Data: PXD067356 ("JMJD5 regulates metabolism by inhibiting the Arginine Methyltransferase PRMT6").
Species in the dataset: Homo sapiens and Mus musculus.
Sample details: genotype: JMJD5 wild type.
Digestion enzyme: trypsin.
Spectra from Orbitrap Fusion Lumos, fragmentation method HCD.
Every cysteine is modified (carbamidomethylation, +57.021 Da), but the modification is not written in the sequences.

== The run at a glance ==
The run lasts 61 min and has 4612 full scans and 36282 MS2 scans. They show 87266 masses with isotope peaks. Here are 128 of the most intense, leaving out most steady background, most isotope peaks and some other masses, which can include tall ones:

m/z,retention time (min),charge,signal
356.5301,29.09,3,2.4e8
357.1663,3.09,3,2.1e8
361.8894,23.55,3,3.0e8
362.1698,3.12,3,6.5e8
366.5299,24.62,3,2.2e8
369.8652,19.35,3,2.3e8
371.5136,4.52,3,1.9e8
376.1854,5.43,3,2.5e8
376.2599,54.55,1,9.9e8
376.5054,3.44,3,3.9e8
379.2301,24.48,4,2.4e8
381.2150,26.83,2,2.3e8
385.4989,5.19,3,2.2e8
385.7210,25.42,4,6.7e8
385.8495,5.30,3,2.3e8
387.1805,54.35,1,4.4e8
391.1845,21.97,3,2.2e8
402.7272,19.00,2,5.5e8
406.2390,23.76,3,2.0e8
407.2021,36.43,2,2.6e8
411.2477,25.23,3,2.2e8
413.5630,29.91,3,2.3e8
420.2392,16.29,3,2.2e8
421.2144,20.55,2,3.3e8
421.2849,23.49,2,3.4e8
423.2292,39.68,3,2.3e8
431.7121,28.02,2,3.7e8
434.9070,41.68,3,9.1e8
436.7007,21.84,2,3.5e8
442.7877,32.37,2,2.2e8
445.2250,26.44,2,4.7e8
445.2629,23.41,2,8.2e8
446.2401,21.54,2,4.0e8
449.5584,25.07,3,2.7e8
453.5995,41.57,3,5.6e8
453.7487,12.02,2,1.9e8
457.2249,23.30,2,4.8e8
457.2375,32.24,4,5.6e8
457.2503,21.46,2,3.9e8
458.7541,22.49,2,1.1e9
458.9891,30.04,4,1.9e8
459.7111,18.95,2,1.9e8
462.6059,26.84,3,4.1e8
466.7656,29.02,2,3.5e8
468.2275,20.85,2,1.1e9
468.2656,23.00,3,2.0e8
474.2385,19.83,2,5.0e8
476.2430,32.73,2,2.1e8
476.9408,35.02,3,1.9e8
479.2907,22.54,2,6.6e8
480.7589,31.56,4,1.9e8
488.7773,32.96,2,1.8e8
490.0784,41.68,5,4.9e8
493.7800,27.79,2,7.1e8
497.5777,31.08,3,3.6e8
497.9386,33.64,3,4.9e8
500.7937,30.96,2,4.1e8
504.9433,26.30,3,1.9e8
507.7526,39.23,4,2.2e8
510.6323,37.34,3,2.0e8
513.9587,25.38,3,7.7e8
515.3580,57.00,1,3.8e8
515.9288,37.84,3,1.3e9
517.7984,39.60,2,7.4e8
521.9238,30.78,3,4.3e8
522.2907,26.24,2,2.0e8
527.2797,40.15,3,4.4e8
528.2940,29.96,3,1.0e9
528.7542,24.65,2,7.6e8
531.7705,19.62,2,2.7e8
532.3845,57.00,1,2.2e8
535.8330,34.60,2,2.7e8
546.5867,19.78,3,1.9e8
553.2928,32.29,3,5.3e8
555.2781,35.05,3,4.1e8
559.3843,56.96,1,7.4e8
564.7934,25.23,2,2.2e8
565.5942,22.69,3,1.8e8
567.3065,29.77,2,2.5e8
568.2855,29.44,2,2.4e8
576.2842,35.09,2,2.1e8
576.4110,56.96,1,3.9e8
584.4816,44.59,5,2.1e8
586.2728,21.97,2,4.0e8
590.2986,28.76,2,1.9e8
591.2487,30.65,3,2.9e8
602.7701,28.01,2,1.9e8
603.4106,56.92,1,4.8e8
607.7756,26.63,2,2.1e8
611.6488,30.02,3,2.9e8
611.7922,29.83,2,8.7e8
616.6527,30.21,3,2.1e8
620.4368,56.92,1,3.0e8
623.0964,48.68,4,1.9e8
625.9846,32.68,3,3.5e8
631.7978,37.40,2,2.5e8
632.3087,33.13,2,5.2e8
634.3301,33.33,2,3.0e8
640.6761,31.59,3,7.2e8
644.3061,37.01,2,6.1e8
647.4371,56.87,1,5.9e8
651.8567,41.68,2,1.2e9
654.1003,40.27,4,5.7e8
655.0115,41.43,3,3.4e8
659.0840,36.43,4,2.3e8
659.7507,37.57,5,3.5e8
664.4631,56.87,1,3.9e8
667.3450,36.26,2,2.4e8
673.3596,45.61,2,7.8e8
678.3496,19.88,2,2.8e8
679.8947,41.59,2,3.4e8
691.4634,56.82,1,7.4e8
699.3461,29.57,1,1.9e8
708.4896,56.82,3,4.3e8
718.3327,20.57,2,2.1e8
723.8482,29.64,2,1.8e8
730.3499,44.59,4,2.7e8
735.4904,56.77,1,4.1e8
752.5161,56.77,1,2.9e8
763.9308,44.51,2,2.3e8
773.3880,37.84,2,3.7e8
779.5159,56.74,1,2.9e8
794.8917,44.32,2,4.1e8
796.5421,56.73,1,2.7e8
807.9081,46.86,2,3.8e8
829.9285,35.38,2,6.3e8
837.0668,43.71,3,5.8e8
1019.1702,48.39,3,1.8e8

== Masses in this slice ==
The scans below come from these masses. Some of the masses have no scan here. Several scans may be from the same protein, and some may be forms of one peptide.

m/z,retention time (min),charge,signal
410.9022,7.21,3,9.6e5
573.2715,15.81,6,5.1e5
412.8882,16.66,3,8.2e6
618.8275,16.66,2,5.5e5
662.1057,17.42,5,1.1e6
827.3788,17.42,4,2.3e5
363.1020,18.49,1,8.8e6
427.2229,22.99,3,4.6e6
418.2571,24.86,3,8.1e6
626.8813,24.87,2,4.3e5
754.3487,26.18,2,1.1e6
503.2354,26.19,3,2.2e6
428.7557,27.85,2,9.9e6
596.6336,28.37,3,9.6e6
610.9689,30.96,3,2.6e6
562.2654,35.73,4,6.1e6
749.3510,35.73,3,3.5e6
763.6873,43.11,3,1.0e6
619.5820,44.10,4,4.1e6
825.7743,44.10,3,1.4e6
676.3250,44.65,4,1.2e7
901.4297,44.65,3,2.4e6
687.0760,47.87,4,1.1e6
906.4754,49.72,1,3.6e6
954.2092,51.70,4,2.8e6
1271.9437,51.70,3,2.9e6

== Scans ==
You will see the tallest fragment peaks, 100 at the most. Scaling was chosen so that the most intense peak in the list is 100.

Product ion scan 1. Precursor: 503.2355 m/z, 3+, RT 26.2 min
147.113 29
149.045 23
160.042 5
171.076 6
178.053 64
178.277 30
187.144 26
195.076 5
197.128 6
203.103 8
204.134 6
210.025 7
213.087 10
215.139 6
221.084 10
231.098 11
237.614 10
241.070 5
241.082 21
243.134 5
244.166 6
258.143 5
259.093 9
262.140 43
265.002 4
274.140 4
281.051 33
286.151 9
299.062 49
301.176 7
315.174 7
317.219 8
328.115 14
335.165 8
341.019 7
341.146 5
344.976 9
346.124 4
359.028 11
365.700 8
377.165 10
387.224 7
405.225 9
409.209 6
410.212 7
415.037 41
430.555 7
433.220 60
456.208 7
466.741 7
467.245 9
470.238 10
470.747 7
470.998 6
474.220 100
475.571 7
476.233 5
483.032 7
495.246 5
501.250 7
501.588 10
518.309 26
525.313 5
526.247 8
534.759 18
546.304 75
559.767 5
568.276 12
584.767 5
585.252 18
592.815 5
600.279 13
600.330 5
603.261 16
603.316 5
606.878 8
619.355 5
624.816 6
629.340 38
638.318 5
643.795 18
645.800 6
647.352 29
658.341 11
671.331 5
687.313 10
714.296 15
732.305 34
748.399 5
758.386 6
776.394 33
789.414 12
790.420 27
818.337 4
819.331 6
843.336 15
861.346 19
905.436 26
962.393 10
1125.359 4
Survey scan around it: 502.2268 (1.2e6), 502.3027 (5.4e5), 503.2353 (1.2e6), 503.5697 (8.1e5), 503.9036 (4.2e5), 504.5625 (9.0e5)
Peptide candidates:
#1 REFLTEEEPDDK [99%]
Assigned peaks: 147.113 (y1), 262.140 (y2), 377.165 (y3), 474.220 (y4), 237.614 (y4++), 603.261 (y5), 732.305 (y6), 861.346 (y7), 962.393 (y8), 286.151 (b2), 433.220 (b3), 546.304 (b4), 647.352 (b5), 776.394 (b6), 905.436 (b7), 456.208 (y4-H2O), 585.252 (y5-H2O), 714.296 (y6-H2O), 843.336 (y7-H2O), 629.340 (b5-H2O), 315.174 (b5-H2O++), 758.386 (b6-H2O), 405.225 (a3), 518.309 (a4), 619.355 (a5), 748.399 (a6), 187.144 (int LT-CO), 197.128 (int LT-H2O), 203.103 (int TE-CO), 213.087 (int PD), 215.139 (int LT), 231.098 (int TE), 241.082 (int EE-H2O), 259.093 (int EE), 328.115 (int PDD)

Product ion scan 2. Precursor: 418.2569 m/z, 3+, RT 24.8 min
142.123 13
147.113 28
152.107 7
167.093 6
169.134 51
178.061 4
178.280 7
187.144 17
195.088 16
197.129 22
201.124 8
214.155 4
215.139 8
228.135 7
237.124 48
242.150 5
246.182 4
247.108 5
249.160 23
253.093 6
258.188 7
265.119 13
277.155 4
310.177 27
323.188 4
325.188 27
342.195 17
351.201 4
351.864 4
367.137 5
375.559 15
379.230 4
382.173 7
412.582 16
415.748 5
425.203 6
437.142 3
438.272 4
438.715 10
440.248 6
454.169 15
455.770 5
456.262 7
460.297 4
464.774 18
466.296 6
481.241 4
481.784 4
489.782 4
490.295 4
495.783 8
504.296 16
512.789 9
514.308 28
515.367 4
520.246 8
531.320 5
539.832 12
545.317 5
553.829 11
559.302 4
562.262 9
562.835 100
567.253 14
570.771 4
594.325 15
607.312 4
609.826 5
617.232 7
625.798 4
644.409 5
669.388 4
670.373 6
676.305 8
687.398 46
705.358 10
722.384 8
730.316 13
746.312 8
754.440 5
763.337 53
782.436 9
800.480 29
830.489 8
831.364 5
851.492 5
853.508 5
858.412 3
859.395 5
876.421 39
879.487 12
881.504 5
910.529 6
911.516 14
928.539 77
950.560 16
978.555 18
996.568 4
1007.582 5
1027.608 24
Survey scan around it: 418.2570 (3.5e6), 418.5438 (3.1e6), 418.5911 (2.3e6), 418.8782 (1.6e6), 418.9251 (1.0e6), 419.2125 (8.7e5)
Peptide candidates:
#1 KPVQLPRGMVK [99%]
Assigned peaks: 147.113 (y1), 246.182 (y2), 687.398 (y6), 800.480 (y7), 928.539 (y8), 464.774 (y8++), 1027.608 (y9), 514.308 (y9++), 562.835 (y10++), 375.559 (y10+++), 1007.582 (b9), 504.296 (b9++), 553.829 (b10++), 670.373 (y6-NH3), 911.516 (y8-NH3), 456.262 (y8-NH3++), 495.783 (b9-NH3++), 545.317 (b10-NH3++), 412.582 (precursor-NH3+++), 325.188 (int PVQ), 438.272 (int PVQL)
Probable co-eluting peptide: LTYLSNHDYK (3+, m/z 418.54): 215.139 (b2), 310.177 (y2), 425.203 (y3), 562.262 (y4), 676.305 (y5), 763.337 (y6), 876.421 (y7)

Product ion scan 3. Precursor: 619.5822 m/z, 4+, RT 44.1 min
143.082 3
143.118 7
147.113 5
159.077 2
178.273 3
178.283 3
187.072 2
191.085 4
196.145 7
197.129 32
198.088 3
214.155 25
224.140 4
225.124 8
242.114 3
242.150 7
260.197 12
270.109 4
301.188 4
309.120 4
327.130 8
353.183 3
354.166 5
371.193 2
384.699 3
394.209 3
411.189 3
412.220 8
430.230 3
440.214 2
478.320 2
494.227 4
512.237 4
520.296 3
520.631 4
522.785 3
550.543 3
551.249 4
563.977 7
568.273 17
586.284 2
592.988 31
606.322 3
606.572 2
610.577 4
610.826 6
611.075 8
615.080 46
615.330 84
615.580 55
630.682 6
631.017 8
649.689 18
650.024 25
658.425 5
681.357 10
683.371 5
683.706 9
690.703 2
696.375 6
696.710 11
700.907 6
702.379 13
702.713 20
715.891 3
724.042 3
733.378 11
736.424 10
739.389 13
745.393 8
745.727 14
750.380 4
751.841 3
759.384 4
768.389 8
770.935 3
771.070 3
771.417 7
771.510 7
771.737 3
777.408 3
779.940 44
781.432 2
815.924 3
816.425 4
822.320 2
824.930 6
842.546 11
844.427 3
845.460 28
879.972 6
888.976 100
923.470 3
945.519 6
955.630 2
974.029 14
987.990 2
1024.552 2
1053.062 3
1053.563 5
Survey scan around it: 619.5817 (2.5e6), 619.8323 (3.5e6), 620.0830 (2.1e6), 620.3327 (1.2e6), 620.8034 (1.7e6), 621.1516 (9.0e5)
Peptide candidates:
#1 QIEGTGISMSACREIALLRELK [99%]
Assigned peaks: 147.113 (y1), 260.197 (y2), 658.425 (y5), 771.510 (y6), 842.546 (y7), 955.630 (y8), 478.320 (y8++), 700.907 (y11++), 736.424 (y12++), 779.940 (y13++), 520.296 (y13+++), 845.460 (y14++), 563.977 (y14+++), 888.976 (y15++), 592.988 (y15+++), 945.519 (y16++), 630.682 (y16+++), 974.029 (y17++), 649.689 (y17+++), 1024.552 (y18++), 683.371 (y18+++), 1053.062 (y19++), 702.379 (y19+++), 745.393 (y20+++), 242.150 (b2), 371.193 (b3), 586.284 (b6), 770.935 (y13-H2O++), 879.972 (y15-H2O++), 224.140 (b2-H2O), 225.124 (b2-NH3), 353.183 (b3-H2O), 354.166 (b3-NH3), 411.189 (b4-NH3), 512.237 (b5-NH3), 568.273 (b6-H2O), 681.357 (b7-H2O), 768.389 (b8-H2O), 751.841 (b14-H2O++), 214.155 (a2), 615.080 (precursor-H2O++++), 615.330 (precursor-NH3++++), 159.077 (int GT), 187.072 (int EG), 520.631 (y13+++ M+1), 615.580 (precursor-NH3++++ M+1), 631.017 (y16+++ M+1), 650.024 (y17+++ M+1), 683.706 (y18+++ M+1), 702.713 (y19+++ M+1), 745.727 (y20+++ M+1), 1053.563 (y19++ M+1)

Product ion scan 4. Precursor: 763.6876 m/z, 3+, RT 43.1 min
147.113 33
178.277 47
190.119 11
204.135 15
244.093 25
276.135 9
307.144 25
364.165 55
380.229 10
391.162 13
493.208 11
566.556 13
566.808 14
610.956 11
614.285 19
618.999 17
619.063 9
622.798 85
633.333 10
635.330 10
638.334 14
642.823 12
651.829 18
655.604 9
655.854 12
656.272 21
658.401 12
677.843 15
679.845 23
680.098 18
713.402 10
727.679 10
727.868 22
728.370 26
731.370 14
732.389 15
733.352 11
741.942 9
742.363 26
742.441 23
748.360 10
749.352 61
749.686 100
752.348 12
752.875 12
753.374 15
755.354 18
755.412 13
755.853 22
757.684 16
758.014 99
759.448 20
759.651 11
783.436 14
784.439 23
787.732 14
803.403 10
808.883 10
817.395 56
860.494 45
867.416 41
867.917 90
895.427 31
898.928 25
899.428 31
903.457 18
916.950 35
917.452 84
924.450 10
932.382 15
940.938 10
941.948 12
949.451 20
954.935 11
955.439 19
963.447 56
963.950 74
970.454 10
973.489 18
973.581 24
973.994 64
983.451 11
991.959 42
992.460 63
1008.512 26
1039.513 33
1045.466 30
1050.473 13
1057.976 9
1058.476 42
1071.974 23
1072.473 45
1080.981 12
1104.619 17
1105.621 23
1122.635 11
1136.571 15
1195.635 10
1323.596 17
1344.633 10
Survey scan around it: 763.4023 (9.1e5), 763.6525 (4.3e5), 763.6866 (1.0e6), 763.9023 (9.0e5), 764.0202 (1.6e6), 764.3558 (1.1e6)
Peptide candidates:
#1 (carb)-LSSERERVEDLFEYEGCK [25%]
Assigned peaks: 147.113 (y1), 307.144 (y2), 364.165 (y3), 493.208 (y4), 656.272 (y5), 932.382 (y7), 1045.466 (y8), 622.798 (b10++), 752.875 (b12++), 817.395 (b13++), 898.928 (b14++), 963.447 (b15++), 991.959 (b16++), 1071.974 (b17++), 1057.976 (y17-H2O++), 1058.476 (y17-NH3++), 614.285 (b10-NH3++), 808.883 (b13-NH3++), 954.935 (b15-NH3++), 983.451 (b16-NH3++), 757.684 (precursor-H2O+++), 758.014 (precursor-NH3+++), 753.374 (b12++ M+1), 899.428 (b14++ M+1), 955.439 (b15-NH3++ M+1), 963.950 (b15++ M+1), 992.460 (b16++ M+1), 1072.473 (b17++ M+1)

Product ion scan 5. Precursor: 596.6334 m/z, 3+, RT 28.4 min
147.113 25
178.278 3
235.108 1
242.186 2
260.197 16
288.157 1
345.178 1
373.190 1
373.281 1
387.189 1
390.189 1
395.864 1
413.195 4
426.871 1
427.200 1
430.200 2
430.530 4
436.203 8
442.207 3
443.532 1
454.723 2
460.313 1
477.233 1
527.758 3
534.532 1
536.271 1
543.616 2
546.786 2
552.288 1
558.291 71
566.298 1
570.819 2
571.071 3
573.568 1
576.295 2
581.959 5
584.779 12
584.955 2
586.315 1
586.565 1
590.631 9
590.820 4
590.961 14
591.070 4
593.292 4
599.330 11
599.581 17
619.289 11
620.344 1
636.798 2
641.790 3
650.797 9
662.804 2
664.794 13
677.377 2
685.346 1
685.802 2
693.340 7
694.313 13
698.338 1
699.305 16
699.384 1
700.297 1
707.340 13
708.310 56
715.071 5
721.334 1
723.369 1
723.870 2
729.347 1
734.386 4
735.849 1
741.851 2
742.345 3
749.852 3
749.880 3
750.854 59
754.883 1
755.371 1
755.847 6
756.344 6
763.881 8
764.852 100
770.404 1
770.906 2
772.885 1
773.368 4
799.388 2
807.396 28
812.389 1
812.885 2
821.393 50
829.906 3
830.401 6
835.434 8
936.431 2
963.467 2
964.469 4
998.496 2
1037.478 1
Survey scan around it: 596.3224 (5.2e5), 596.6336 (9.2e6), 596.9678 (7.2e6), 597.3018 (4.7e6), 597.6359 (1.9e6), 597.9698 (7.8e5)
Peptide candidates:
#1 DFRRNTYTNCSLIK [99%]
Assigned peaks: 147.113 (y1), 260.197 (y2), 373.281 (y3), 460.313 (y4), 620.344 (y5), 734.386 (y6), 835.434 (y7), 998.496 (y8), 685.346 (y11++), 558.291 (y13+++), 288.157 (b4++), 345.178 (b5++), 477.233 (b7++), 527.758 (b8++), 584.779 (b9++), 664.794 (b10++), 708.310 (b11++), 764.852 (b12++), 821.393 (b13++), 242.186 (y2-H2O), 754.883 (y12-NH3++), 773.368 (b6-NH3), 387.189 (b6-NH3++), 936.431 (b7-NH3), 1037.478 (b8-NH3), 699.305 (b11-H2O++), 755.847 (b12-H2O++), 756.344 (b12-NH3++), 812.389 (b13-H2O++), 812.885 (b13-NH3++), 235.108 (a2), 590.631 (precursor-H2O+++), 590.961 (precursor-NH3+++)

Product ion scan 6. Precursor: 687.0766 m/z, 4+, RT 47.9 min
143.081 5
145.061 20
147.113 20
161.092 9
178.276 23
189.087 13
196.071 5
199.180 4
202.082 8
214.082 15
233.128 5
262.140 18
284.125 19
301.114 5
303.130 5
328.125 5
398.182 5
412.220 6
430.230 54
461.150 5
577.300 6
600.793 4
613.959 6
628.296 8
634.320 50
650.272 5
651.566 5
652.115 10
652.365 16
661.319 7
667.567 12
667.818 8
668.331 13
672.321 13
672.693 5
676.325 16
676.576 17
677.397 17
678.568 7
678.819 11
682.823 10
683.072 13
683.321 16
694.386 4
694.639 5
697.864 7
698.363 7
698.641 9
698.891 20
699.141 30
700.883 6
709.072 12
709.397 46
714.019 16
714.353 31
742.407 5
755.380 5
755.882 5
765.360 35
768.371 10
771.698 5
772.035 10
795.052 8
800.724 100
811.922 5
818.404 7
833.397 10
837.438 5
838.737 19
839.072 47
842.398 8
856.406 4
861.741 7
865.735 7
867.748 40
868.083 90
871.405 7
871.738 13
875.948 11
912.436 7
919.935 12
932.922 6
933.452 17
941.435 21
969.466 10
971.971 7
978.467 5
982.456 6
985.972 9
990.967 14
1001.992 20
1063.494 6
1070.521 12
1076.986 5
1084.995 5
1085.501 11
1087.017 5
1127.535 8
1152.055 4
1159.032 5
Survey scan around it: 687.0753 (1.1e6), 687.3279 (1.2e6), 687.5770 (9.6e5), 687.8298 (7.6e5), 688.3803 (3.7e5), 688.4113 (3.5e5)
Peptide candidates:
#1 (carb)-TSNPYHHDQLDRIFNVMGFPADK [60%]
Assigned peaks: 147.113 (y1), 262.140 (y2), 430.230 (y4), 577.300 (y5), 634.320 (y6), 765.360 (y7), 978.467 (y9), 697.864 (y12++), 755.380 (y13++), 811.922 (y14++), 875.948 (y15++), 1001.992 (y17++), 668.331 (y17+++), 1070.521 (y18++), 714.019 (y18+++), 1152.055 (y19++), 768.371 (y19+++), 800.724 (y20+++), 600.793 (y20++++), 838.737 (y21+++), 867.748 (y22+++), 145.061 (b1), 941.435 (b15++), 990.967 (b16++), 1084.995 (b18++), 412.220 (y4-H2O), 214.082 (b2-H2O), 328.125 (b3-H2O), 932.922 (b15-NH3++), 982.456 (b16-NH3++), 682.823 (precursor-NH3++++), 202.082 (int SN), 284.125 (int PAD), 398.182 (int PYH), 650.272 (int PYHHD), 683.072 (precursor-NH3++++ M+1), 683.321 (precursor-NH3++++ M+2), 698.363 (y12++ M+1), 714.353 (y18+++ M+1), 755.882 (y13++ M+1), 839.072 (y21+++ M+1), 868.083 (y22+++ M+1), 1085.501 (b18++ M+1)

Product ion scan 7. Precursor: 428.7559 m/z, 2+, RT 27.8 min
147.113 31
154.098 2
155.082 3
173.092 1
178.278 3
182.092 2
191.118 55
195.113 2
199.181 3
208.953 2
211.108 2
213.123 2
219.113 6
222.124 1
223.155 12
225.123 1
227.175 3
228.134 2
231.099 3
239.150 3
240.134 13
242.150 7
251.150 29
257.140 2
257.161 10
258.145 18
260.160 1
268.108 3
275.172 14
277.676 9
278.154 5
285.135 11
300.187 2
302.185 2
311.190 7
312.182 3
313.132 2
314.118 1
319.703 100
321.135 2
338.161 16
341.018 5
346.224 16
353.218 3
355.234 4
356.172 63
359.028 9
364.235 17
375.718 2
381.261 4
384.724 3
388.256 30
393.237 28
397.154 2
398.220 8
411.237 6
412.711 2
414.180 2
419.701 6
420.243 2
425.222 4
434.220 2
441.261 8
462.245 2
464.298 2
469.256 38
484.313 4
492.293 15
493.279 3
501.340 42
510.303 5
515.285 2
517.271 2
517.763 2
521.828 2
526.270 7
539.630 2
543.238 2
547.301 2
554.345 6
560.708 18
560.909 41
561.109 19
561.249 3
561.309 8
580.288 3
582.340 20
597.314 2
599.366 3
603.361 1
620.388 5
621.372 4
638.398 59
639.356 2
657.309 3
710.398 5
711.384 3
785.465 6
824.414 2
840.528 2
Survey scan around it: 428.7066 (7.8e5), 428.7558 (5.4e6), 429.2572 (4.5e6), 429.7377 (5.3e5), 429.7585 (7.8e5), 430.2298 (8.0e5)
Peptide candidates:
#1 AFHLLQK [99%]
Assigned peaks: 147.113 (y1), 275.172 (y2), 388.256 (y3), 501.340 (y4), 638.398 (y5), 319.703 (y5++), 785.465 (y6), 393.237 (y6++), 219.113 (b2), 356.172 (b3), 469.256 (b4), 582.340 (b5), 710.398 (b6), 257.161 (y2-H2O), 258.145 (y2-NH3), 484.313 (y4-NH3), 621.372 (y5-NH3), 311.190 (y5-NH3++), 384.724 (y6-NH3++), 338.161 (b3-H2O), 191.118 (a2), 441.261 (a4), 554.345 (a5), 420.243 (precursor-NH3++), 199.181 (int LL-CO), 223.155 (int HL-CO), 227.175 (int LL), 242.150 (int LQ), 251.150 (int HL), 257.140 (int FH-CO), 285.135 (int FH), 355.234 (int LLQ), 364.235 (int HLL), 398.220 (int FHL), 492.293 (int HLLQ)

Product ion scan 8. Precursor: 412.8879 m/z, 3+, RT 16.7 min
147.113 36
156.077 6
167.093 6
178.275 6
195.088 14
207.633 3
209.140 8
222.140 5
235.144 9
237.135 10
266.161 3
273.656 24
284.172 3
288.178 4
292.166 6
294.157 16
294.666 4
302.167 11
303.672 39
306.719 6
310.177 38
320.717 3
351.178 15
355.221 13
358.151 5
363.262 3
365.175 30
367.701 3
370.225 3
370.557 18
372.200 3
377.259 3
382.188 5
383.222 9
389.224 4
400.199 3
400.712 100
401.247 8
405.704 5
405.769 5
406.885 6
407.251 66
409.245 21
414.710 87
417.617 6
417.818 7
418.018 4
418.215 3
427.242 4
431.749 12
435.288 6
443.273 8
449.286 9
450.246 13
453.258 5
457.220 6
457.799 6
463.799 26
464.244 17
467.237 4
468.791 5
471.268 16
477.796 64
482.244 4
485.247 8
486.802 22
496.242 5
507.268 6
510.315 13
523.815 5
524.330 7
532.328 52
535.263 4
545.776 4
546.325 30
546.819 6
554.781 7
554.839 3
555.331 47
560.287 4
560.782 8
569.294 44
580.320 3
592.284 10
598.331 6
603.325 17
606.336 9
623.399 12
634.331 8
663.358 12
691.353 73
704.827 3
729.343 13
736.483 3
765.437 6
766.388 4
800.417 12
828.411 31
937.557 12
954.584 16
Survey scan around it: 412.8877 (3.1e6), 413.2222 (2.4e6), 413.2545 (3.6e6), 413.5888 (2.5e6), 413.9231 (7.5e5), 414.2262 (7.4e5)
Peptide candidates:
#1 VGRGTYGHVYK [99%]
Assigned peaks: 147.113 (y1), 310.177 (y2), 409.245 (y3), 273.656 (y4++), 603.325 (y5), 302.167 (y5++), 766.388 (y6), 569.294 (y10++), 471.268 (b5), 634.331 (b6), 691.353 (b7), 828.411 (b8), 414.710 (b8++), 464.244 (b9++), 545.776 (b10++), 292.166 (y2-H2O), 560.287 (y10-H2O++), 560.782 (y10-NH3++), 453.258 (b5-H2O), 405.704 (b8-H2O++), 443.273 (a5), 606.336 (a6), 663.358 (a7), 800.417 (a8), 406.885 (precursor-H2O+++), 294.157 (int GHV), 358.151 (int YGH), 372.200 (int GRGT), 400.199 (int HVY), 457.220 (int YGHV)

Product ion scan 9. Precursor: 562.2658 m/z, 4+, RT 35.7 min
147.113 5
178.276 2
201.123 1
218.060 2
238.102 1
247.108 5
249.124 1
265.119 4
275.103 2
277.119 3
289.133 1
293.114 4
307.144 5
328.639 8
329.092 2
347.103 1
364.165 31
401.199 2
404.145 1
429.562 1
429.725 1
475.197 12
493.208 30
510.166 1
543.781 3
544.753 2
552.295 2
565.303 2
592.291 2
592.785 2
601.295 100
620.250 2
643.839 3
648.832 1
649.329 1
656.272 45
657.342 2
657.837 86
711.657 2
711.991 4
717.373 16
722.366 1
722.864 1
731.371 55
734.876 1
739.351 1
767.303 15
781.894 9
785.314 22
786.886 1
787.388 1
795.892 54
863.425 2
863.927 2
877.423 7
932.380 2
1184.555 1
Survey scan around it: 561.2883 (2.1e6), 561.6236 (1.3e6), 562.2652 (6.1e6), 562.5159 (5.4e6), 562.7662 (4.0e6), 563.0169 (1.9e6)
Peptide candidates:
#1 LSSERERVEDLFEYEGCK [99%]
Assigned peaks: 147.113 (y1), 307.144 (y2), 364.165 (y3), 493.208 (y4), 247.108 (y4++), 656.272 (y5), 328.639 (y5++), 785.314 (y6), 932.380 (y7), 711.657 (y17+++), 201.123 (b2), 429.725 (b7++), 543.781 (b9++), 601.295 (b10++), 401.199 (b10+++), 657.837 (b11++), 731.371 (b12++), 795.892 (b13++), 877.423 (b14++), 289.133 (y2-H2O), 475.197 (y4-H2O), 238.102 (y4-H2O++), 767.303 (y6-H2O), 1184.555 (b10-NH3), 592.291 (b10-H2O++), 592.785 (b10-NH3++), 648.832 (b11-H2O++), 649.329 (b11-NH3++), 722.366 (b12-H2O++), 722.864 (b12-NH3++), 786.886 (b13-H2O++), 218.060 (int GC), 249.124 (int FE-CO), 265.119 (int EY-CO), 275.103 (int EY-H2O), 277.119 (int FE), 293.114 (int EY), 329.092 (int EGC-H2O), 347.103 (int EGC), 510.166 (int YEGC), 787.388 (b13-H2O++ M+1)

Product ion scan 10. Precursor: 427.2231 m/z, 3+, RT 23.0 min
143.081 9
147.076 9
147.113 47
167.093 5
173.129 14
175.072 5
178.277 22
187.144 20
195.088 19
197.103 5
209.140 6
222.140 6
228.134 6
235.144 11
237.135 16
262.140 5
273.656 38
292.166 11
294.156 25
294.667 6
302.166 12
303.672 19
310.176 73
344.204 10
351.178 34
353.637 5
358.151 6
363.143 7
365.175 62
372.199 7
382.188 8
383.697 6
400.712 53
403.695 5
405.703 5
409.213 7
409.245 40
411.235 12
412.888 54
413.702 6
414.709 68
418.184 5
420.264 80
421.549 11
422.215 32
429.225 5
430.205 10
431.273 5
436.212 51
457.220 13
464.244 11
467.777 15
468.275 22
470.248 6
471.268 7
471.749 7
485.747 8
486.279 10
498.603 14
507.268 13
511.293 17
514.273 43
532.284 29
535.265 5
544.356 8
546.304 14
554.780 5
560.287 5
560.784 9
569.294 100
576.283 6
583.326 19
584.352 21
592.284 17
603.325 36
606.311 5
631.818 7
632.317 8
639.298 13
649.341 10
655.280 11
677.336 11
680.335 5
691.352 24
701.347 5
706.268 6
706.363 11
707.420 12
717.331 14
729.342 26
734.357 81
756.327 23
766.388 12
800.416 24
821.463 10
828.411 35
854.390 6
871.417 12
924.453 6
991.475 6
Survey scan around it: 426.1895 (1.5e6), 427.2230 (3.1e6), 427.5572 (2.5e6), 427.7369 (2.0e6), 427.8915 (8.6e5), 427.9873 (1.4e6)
Against scan 8, the neutral mass is about 43.01 Da heavier. Shared peaks include that scan's y1, y2, y3, y4++, y5, y5++, y6 and y10++. Moved by the same mass, divided by the ion's charge: that scan's b5 to 514.273, b6 to 677.336, b7 to 734.357, b8 to 871.417, b8++ to 436.212.
Peptide candidates:
#1 (carb)-VGRGTYGHVYK [80%]
Assigned peaks: 147.113 (y1), 310.176 (y2), 409.245 (y3), 546.304 (y4), 273.656 (y4++), 603.325 (y5), 302.166 (y5++), 766.388 (y6), 383.697 (y6++), 924.453 (y8), 569.294 (y10++), 143.081 (b1), 514.273 (b5), 677.336 (b6), 734.357 (b7), 871.417 (b8), 436.212 (b8++), 485.747 (b9++), 292.166 (y2-H2O), 147.076 (y2-NH3++), 560.287 (y10-H2O++), 560.784 (y10-NH3++), 717.331 (b7-NH3), 854.390 (b8-NH3), 486.279 (a5), 649.341 (a6), 706.363 (a7), 421.549 (precursor-NH3+++), 294.156 (int GHV), 358.151 (int YGH), 372.199 (int GRGT), 457.220 (int YGHV)

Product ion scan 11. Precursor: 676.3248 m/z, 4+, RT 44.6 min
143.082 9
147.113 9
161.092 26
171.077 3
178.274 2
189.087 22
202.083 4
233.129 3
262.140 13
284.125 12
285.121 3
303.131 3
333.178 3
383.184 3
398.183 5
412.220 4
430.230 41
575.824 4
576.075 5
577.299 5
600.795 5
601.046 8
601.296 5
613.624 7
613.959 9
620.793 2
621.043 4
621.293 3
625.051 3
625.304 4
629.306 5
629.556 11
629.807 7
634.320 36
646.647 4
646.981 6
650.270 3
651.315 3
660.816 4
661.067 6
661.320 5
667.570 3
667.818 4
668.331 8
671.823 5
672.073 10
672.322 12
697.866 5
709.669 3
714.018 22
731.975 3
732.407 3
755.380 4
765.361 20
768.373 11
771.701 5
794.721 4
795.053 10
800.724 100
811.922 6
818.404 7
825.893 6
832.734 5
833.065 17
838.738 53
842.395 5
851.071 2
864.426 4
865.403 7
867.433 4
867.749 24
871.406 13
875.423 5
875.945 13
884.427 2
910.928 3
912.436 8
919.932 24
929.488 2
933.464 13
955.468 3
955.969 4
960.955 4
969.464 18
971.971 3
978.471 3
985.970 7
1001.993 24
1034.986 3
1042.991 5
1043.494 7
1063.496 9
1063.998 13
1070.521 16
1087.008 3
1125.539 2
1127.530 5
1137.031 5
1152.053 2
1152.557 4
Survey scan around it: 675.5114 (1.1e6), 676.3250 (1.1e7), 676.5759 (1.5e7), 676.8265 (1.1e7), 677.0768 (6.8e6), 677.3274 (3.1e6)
Peptide candidates:
#1 TSNPYHHDQLDRIFNVMGFPADK [99%]
Assigned peaks: 147.113 (y1), 262.140 (y2), 333.178 (y3), 430.230 (y4), 577.299 (y5), 634.320 (y6), 765.361 (y7), 383.184 (y7++), 864.426 (y8), 978.471 (y9), 1125.539 (y10), 697.866 (y12++), 755.380 (y13++), 811.922 (y14++), 875.945 (y15++), 933.464 (y16++), 1001.993 (y17++), 668.331 (y17+++), 1070.521 (y18++), 714.018 (y18+++), 1152.053 (y19++), 768.373 (y19+++), 800.724 (y20+++), 600.795 (y20++++), 838.738 (y21+++), 629.306 (y21++++), 867.749 (y22+++), 189.087 (b2), 303.131 (b3), 919.932 (b15++), 613.624 (b15+++), 969.464 (b16++), 646.647 (b16+++), 1034.986 (b17++), 1063.496 (b18++), 1137.031 (b19++), 412.220 (y4-H2O), 867.433 (y15-NH3++), 171.077 (b2-H2O), 285.121 (b3-H2O), 910.928 (b15-H2O++), 960.955 (b16-NH3++), 161.092 (a2), 671.823 (precursor-H2O++++), 672.073 (precursor-NH3++++), 202.083 (int SN), 284.125 (int PAD), 398.183 (int PYH), 650.270 (int PYHHD), 601.046 (y20++++ M+1), 601.296 (y20++++ M+2), 613.959 (b15+++ M+1), 629.556 (y21++++ M+1), 629.807 (y21++++ M+2), 646.981 (b16+++ M+1), 672.322 (precursor-NH3++++ M+1), 1063.998 (b18++ M+1), 1152.557 (y19++ M+1)

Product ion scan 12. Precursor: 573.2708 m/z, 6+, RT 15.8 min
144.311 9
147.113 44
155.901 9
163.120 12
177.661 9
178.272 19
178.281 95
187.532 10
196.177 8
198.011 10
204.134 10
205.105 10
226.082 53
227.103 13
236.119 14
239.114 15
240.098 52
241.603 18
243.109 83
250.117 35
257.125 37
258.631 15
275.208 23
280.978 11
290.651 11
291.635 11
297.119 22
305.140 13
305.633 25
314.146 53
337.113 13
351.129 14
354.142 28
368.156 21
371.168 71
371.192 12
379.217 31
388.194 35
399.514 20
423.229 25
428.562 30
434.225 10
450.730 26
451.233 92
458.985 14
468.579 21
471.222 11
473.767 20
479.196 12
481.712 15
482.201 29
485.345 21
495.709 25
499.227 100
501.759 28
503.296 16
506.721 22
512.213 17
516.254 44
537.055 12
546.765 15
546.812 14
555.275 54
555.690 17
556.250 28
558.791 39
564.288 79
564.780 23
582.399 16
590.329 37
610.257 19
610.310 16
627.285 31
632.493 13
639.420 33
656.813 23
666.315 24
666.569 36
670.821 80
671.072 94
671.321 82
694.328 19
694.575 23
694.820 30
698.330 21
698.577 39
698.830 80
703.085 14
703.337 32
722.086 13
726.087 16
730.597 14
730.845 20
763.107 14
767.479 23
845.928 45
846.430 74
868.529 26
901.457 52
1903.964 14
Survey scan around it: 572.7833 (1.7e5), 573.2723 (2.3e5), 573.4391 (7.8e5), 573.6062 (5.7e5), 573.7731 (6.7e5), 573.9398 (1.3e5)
Peptide candidates:
#1 NQQQQQGNNHTNGTGHPGNQDSSHTQGPPLKK [90%]
Assigned peaks: 147.113 (y1), 275.208 (y2), 485.345 (y4), 582.399 (y5), 639.420 (y6), 767.479 (y7), 868.529 (y8), 503.296 (y9++), 546.812 (y10++), 590.329 (y11++), 845.928 (y16++), 564.288 (y16+++), 243.109 (b2), 371.168 (b3), 499.227 (b4), 627.285 (b5), 226.082 (b2-NH3), 354.142 (b3-NH3), 482.201 (b4-NH3), 610.257 (b5-NH3), 314.146 (int QQG), 512.213 (int PGNQD), 846.430 (y16++ M+1)

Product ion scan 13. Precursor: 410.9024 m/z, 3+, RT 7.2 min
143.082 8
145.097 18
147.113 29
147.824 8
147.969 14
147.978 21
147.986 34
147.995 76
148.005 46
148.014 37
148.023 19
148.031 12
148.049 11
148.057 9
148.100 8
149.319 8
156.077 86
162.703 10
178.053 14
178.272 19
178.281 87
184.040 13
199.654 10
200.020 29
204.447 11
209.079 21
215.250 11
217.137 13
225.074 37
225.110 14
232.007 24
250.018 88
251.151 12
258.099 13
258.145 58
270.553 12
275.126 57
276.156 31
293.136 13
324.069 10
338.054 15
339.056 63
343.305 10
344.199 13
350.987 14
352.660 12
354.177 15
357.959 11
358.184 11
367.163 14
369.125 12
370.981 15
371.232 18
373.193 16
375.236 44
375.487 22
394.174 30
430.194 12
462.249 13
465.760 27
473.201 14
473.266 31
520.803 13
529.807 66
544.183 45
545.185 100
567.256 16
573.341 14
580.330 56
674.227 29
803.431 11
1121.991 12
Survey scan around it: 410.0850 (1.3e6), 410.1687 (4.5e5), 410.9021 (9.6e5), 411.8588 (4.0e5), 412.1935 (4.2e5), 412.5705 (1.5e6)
Peptide candidates: not identified

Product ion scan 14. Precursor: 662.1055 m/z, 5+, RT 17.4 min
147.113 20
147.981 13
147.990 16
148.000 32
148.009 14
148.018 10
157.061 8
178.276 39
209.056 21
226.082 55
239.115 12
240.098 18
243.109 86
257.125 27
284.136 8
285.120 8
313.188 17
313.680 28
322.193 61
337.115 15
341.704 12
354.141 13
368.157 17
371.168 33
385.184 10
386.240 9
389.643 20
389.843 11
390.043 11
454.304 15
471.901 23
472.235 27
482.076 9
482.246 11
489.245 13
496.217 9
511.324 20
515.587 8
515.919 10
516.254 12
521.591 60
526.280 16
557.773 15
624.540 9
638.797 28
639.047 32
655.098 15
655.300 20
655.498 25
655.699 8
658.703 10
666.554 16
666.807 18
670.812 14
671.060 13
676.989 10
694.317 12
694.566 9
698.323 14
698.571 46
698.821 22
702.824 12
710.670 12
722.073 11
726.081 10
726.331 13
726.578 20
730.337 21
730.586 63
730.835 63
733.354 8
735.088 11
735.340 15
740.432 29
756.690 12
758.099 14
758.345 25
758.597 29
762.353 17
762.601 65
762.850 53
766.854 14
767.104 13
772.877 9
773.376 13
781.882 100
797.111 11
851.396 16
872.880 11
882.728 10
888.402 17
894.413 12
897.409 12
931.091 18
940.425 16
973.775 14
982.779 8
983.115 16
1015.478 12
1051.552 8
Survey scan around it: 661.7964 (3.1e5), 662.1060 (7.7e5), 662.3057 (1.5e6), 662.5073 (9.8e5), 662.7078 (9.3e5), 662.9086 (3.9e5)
Against scan 12, this peptide measures about 128.09 Da lighter. The peaks in common include that scan's b2, b3 and y1. Shifted by that mass, divided by the ion's charge: that scan's y5 to 454.304 (y4 here), y6 to 511.324 (y5 here), y8 to 740.432 (y7 here), y11++ to 526.280 (y10++ here), y16++ to 781.882 (y15++ here).
Peptide candidates:
#1 NQQQQQGNNHTNGTGHPGNQDSSHTQGPPLK [90%]
Assigned peaks: 147.113 (y1), 454.304 (y4), 511.324 (y5), 740.432 (y7), 1051.552 (y10), 526.280 (y10++), 733.354 (y14++), 489.245 (y14+++), 781.882 (y15++), 521.591 (y15+++), 676.989 (y20+++), 710.670 (y21+++), 851.396 (y25+++), 243.109 (b2), 371.168 (b3), 872.880 (b16++), 772.877 (y15-H2O++), 773.376 (y15-NH3++), 226.082 (b2-NH3), 354.141 (b3-NH3), 658.703 (precursor-NH3^5), 385.184 (int QQQ)

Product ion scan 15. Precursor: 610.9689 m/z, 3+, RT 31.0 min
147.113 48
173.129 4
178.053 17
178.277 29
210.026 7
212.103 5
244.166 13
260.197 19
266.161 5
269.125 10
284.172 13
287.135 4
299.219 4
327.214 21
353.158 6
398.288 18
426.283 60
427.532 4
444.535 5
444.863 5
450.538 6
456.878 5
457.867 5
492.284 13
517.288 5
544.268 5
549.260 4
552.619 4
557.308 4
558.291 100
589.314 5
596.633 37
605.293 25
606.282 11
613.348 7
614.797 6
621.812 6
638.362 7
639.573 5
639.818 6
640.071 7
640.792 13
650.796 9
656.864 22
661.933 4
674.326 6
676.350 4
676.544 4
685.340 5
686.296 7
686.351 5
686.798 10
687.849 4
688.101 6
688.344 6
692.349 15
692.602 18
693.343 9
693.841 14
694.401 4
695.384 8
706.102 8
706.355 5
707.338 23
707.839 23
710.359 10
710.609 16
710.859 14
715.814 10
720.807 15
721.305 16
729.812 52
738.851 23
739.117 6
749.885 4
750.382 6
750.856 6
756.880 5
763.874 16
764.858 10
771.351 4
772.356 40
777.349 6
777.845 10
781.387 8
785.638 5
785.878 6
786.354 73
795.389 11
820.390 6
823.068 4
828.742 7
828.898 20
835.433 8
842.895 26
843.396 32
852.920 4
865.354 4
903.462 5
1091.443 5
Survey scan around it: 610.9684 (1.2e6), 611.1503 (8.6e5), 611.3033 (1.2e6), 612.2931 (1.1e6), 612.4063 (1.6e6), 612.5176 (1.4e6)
Peptide candidates:
#1 (carb)-DFRRNTYTNCSLIK [35%]
Assigned peaks: 147.113 (y1), 260.197 (y2), 835.433 (y7), 685.340 (y11++), 558.291 (y13+++), 549.260 (b8++), 606.282 (b9++), 686.296 (b10++), 729.812 (b11++), 786.354 (b12++), 842.895 (b13++), 676.350 (y11-H2O++), 720.807 (b11-H2O++), 721.305 (b11-NH3++), 777.349 (b12-H2O++), 777.845 (b12-NH3++), 605.293 (precursor-NH3+++), 686.798 (b10++ M+1), 843.396 (b13++ M+1)

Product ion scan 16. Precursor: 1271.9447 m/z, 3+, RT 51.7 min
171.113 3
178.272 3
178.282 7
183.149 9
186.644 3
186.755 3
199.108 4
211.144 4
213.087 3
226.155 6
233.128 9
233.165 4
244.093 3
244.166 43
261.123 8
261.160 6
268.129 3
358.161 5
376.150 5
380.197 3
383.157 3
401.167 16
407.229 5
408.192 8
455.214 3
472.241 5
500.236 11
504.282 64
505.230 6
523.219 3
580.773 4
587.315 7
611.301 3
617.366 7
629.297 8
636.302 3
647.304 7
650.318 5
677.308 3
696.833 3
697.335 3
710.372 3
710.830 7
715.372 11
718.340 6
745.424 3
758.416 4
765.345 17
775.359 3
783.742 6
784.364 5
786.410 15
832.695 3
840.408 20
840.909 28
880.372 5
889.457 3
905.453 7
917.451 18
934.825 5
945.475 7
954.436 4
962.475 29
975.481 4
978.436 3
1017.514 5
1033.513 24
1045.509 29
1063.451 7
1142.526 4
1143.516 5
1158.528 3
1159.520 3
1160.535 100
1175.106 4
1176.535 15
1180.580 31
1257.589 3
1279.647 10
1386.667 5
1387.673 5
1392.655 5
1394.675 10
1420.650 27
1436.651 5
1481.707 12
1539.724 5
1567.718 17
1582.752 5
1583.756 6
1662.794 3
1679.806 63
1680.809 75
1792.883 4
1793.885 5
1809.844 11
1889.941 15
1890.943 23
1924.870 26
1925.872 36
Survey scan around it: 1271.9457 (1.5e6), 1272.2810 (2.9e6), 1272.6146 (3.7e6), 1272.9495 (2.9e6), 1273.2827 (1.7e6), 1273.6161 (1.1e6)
Peptide candidates:
#1 RITSEQAMQDPYFLEDPLPTSDVFAGCQIPYPK [99%]
Assigned peaks: 244.166 (y2), 407.229 (y3), 504.282 (y4), 617.366 (y5), 745.424 (y6), 905.453 (y7), 962.475 (y8), 1033.513 (y9), 1180.580 (y10), 1279.647 (y11), 1394.675 (y12), 1481.707 (y13), 1582.752 (y14), 1679.806 (y15), 840.408 (y15++), 1792.883 (y16), 1889.941 (y17), 945.475 (y17++), 587.315 (b5), 715.372 (b6), 786.410 (b7), 917.451 (b8), 1045.509 (b9), 1160.535 (b10), 580.773 (b10++), 1257.589 (b11), 629.297 (b11++), 1420.650 (b12), 710.830 (b12++), 1567.718 (b13), 784.364 (b13++), 1680.809 (b14), 840.909 (b14++), 1809.844 (b15), 1924.870 (b16), 226.155 (y2-H2O), 1142.526 (b10-H2O), 1143.516 (b10-NH3), 775.359 (b13-H2O++), 1662.794 (b14-H2O), 758.416 (a7), 889.457 (a8), 1017.514 (a9), 1392.655 (a12), 1539.724 (a13), 171.113 (int PT-CO), 183.149 (int PL-CO), 199.108 (int PT), 211.144 (int PL), 213.087 (int DP), 233.128 (int PY-CO), 233.165 (int FL-CO), 244.093 (int QD), 261.123 (int PY), 261.160 (int FL), 358.161 (int LED), 376.150 (int DPY), 401.167 (int PTSD), 408.192 (int PYF), 455.214 (int LEDP), 500.236 (int PTSDV), 505.230 (int FLED), 523.219 (int DPYF), 611.301 (int PLPTSD), 647.304 (int PTSDVF), 650.318 (int PYFLE), 765.345 (int PYFLED), 1583.756 (y14 M+1), 1793.885 (y16 M+1), 1890.943 (y17 M+1), 1925.872 (b16 M+1)

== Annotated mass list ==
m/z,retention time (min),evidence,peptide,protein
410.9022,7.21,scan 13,unassigned,-
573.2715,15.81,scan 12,NQQQQQGNNHTNGTGHPGNQDSSHTQGPPLKK,CDK8
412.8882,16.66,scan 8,VGRGTYGHVYK,CDK8 (or a close relative)
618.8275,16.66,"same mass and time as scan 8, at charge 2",VGRGTYGHVYK,CDK8 (or a close relative)
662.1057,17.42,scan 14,NQQQQQGNNHTNGTGHPGNQDSSHTQGPPLK,CDK8
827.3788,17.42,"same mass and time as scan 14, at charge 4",NQQQQQGNNHTNGTGHPGNQDSSHTQGPPLK,CDK8
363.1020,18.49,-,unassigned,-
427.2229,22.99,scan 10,(carb)-VGRGTYGHVYK (uncertain),"CDK8 (or a close relative), if the peptide is right"
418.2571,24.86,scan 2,KPVQLPRGMVK,CDK8
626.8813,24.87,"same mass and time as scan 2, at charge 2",KPVQLPRGMVK,CDK8
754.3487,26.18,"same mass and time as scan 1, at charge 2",REFLTEEEPDDK,CDK8
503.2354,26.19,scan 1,REFLTEEEPDDK,CDK8
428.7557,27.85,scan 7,AFHLLQK,CDK8
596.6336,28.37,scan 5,DFRRNTYTNCSLIK,CDK8
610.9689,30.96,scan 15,(carb)-DFRRNTYTNCSLIK (only a guess),"CDK8, if the peptide is right"
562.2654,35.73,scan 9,LSSERERVEDLFEYEGCK,CDK8
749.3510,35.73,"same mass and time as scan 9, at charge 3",LSSERERVEDLFEYEGCK,CDK8
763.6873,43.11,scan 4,(carb)-LSSERERVEDLFEYEGCK (only a guess),"CDK8, if the peptide is right"
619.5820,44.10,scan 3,QIEGTGISMSACREIALLRELK,CDK8 (or a close relative)
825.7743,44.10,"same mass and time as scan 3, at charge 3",QIEGTGISMSACREIALLRELK,CDK8 (or a close relative)
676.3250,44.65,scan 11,TSNPYHHDQLDRIFNVMGFPADK,CDK8
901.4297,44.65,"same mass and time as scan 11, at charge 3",TSNPYHHDQLDRIFNVMGFPADK,CDK8
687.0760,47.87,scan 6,(carb)-TSNPYHHDQLDRIFNVMGFPADK (uncertain),"CDK8, if the peptide is right"
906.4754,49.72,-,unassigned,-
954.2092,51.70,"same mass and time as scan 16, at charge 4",RITSEQAMQDPYFLEDPLPTSDVFAGCQIPYPK,CDK8
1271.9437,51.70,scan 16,RITSEQAMQDPYFLEDPLPTSDVFAGCQIPYPK,CDK8

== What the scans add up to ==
- Scans 1, 2, 3, 5, 7, 8, 9, 11, 12, 14 and 16: 11 peptides of Cyclin-dependent kinase 8 (CDK8, P49336). These scans cover residues 9-37, 53-74, 119-129, 243-265, 282-295, 308-314, 323-367 and 372-403 of its 464 residues. 2 of the peptides could also come from a close relative. Scans 4, 6, 10 and 15 may belong here too.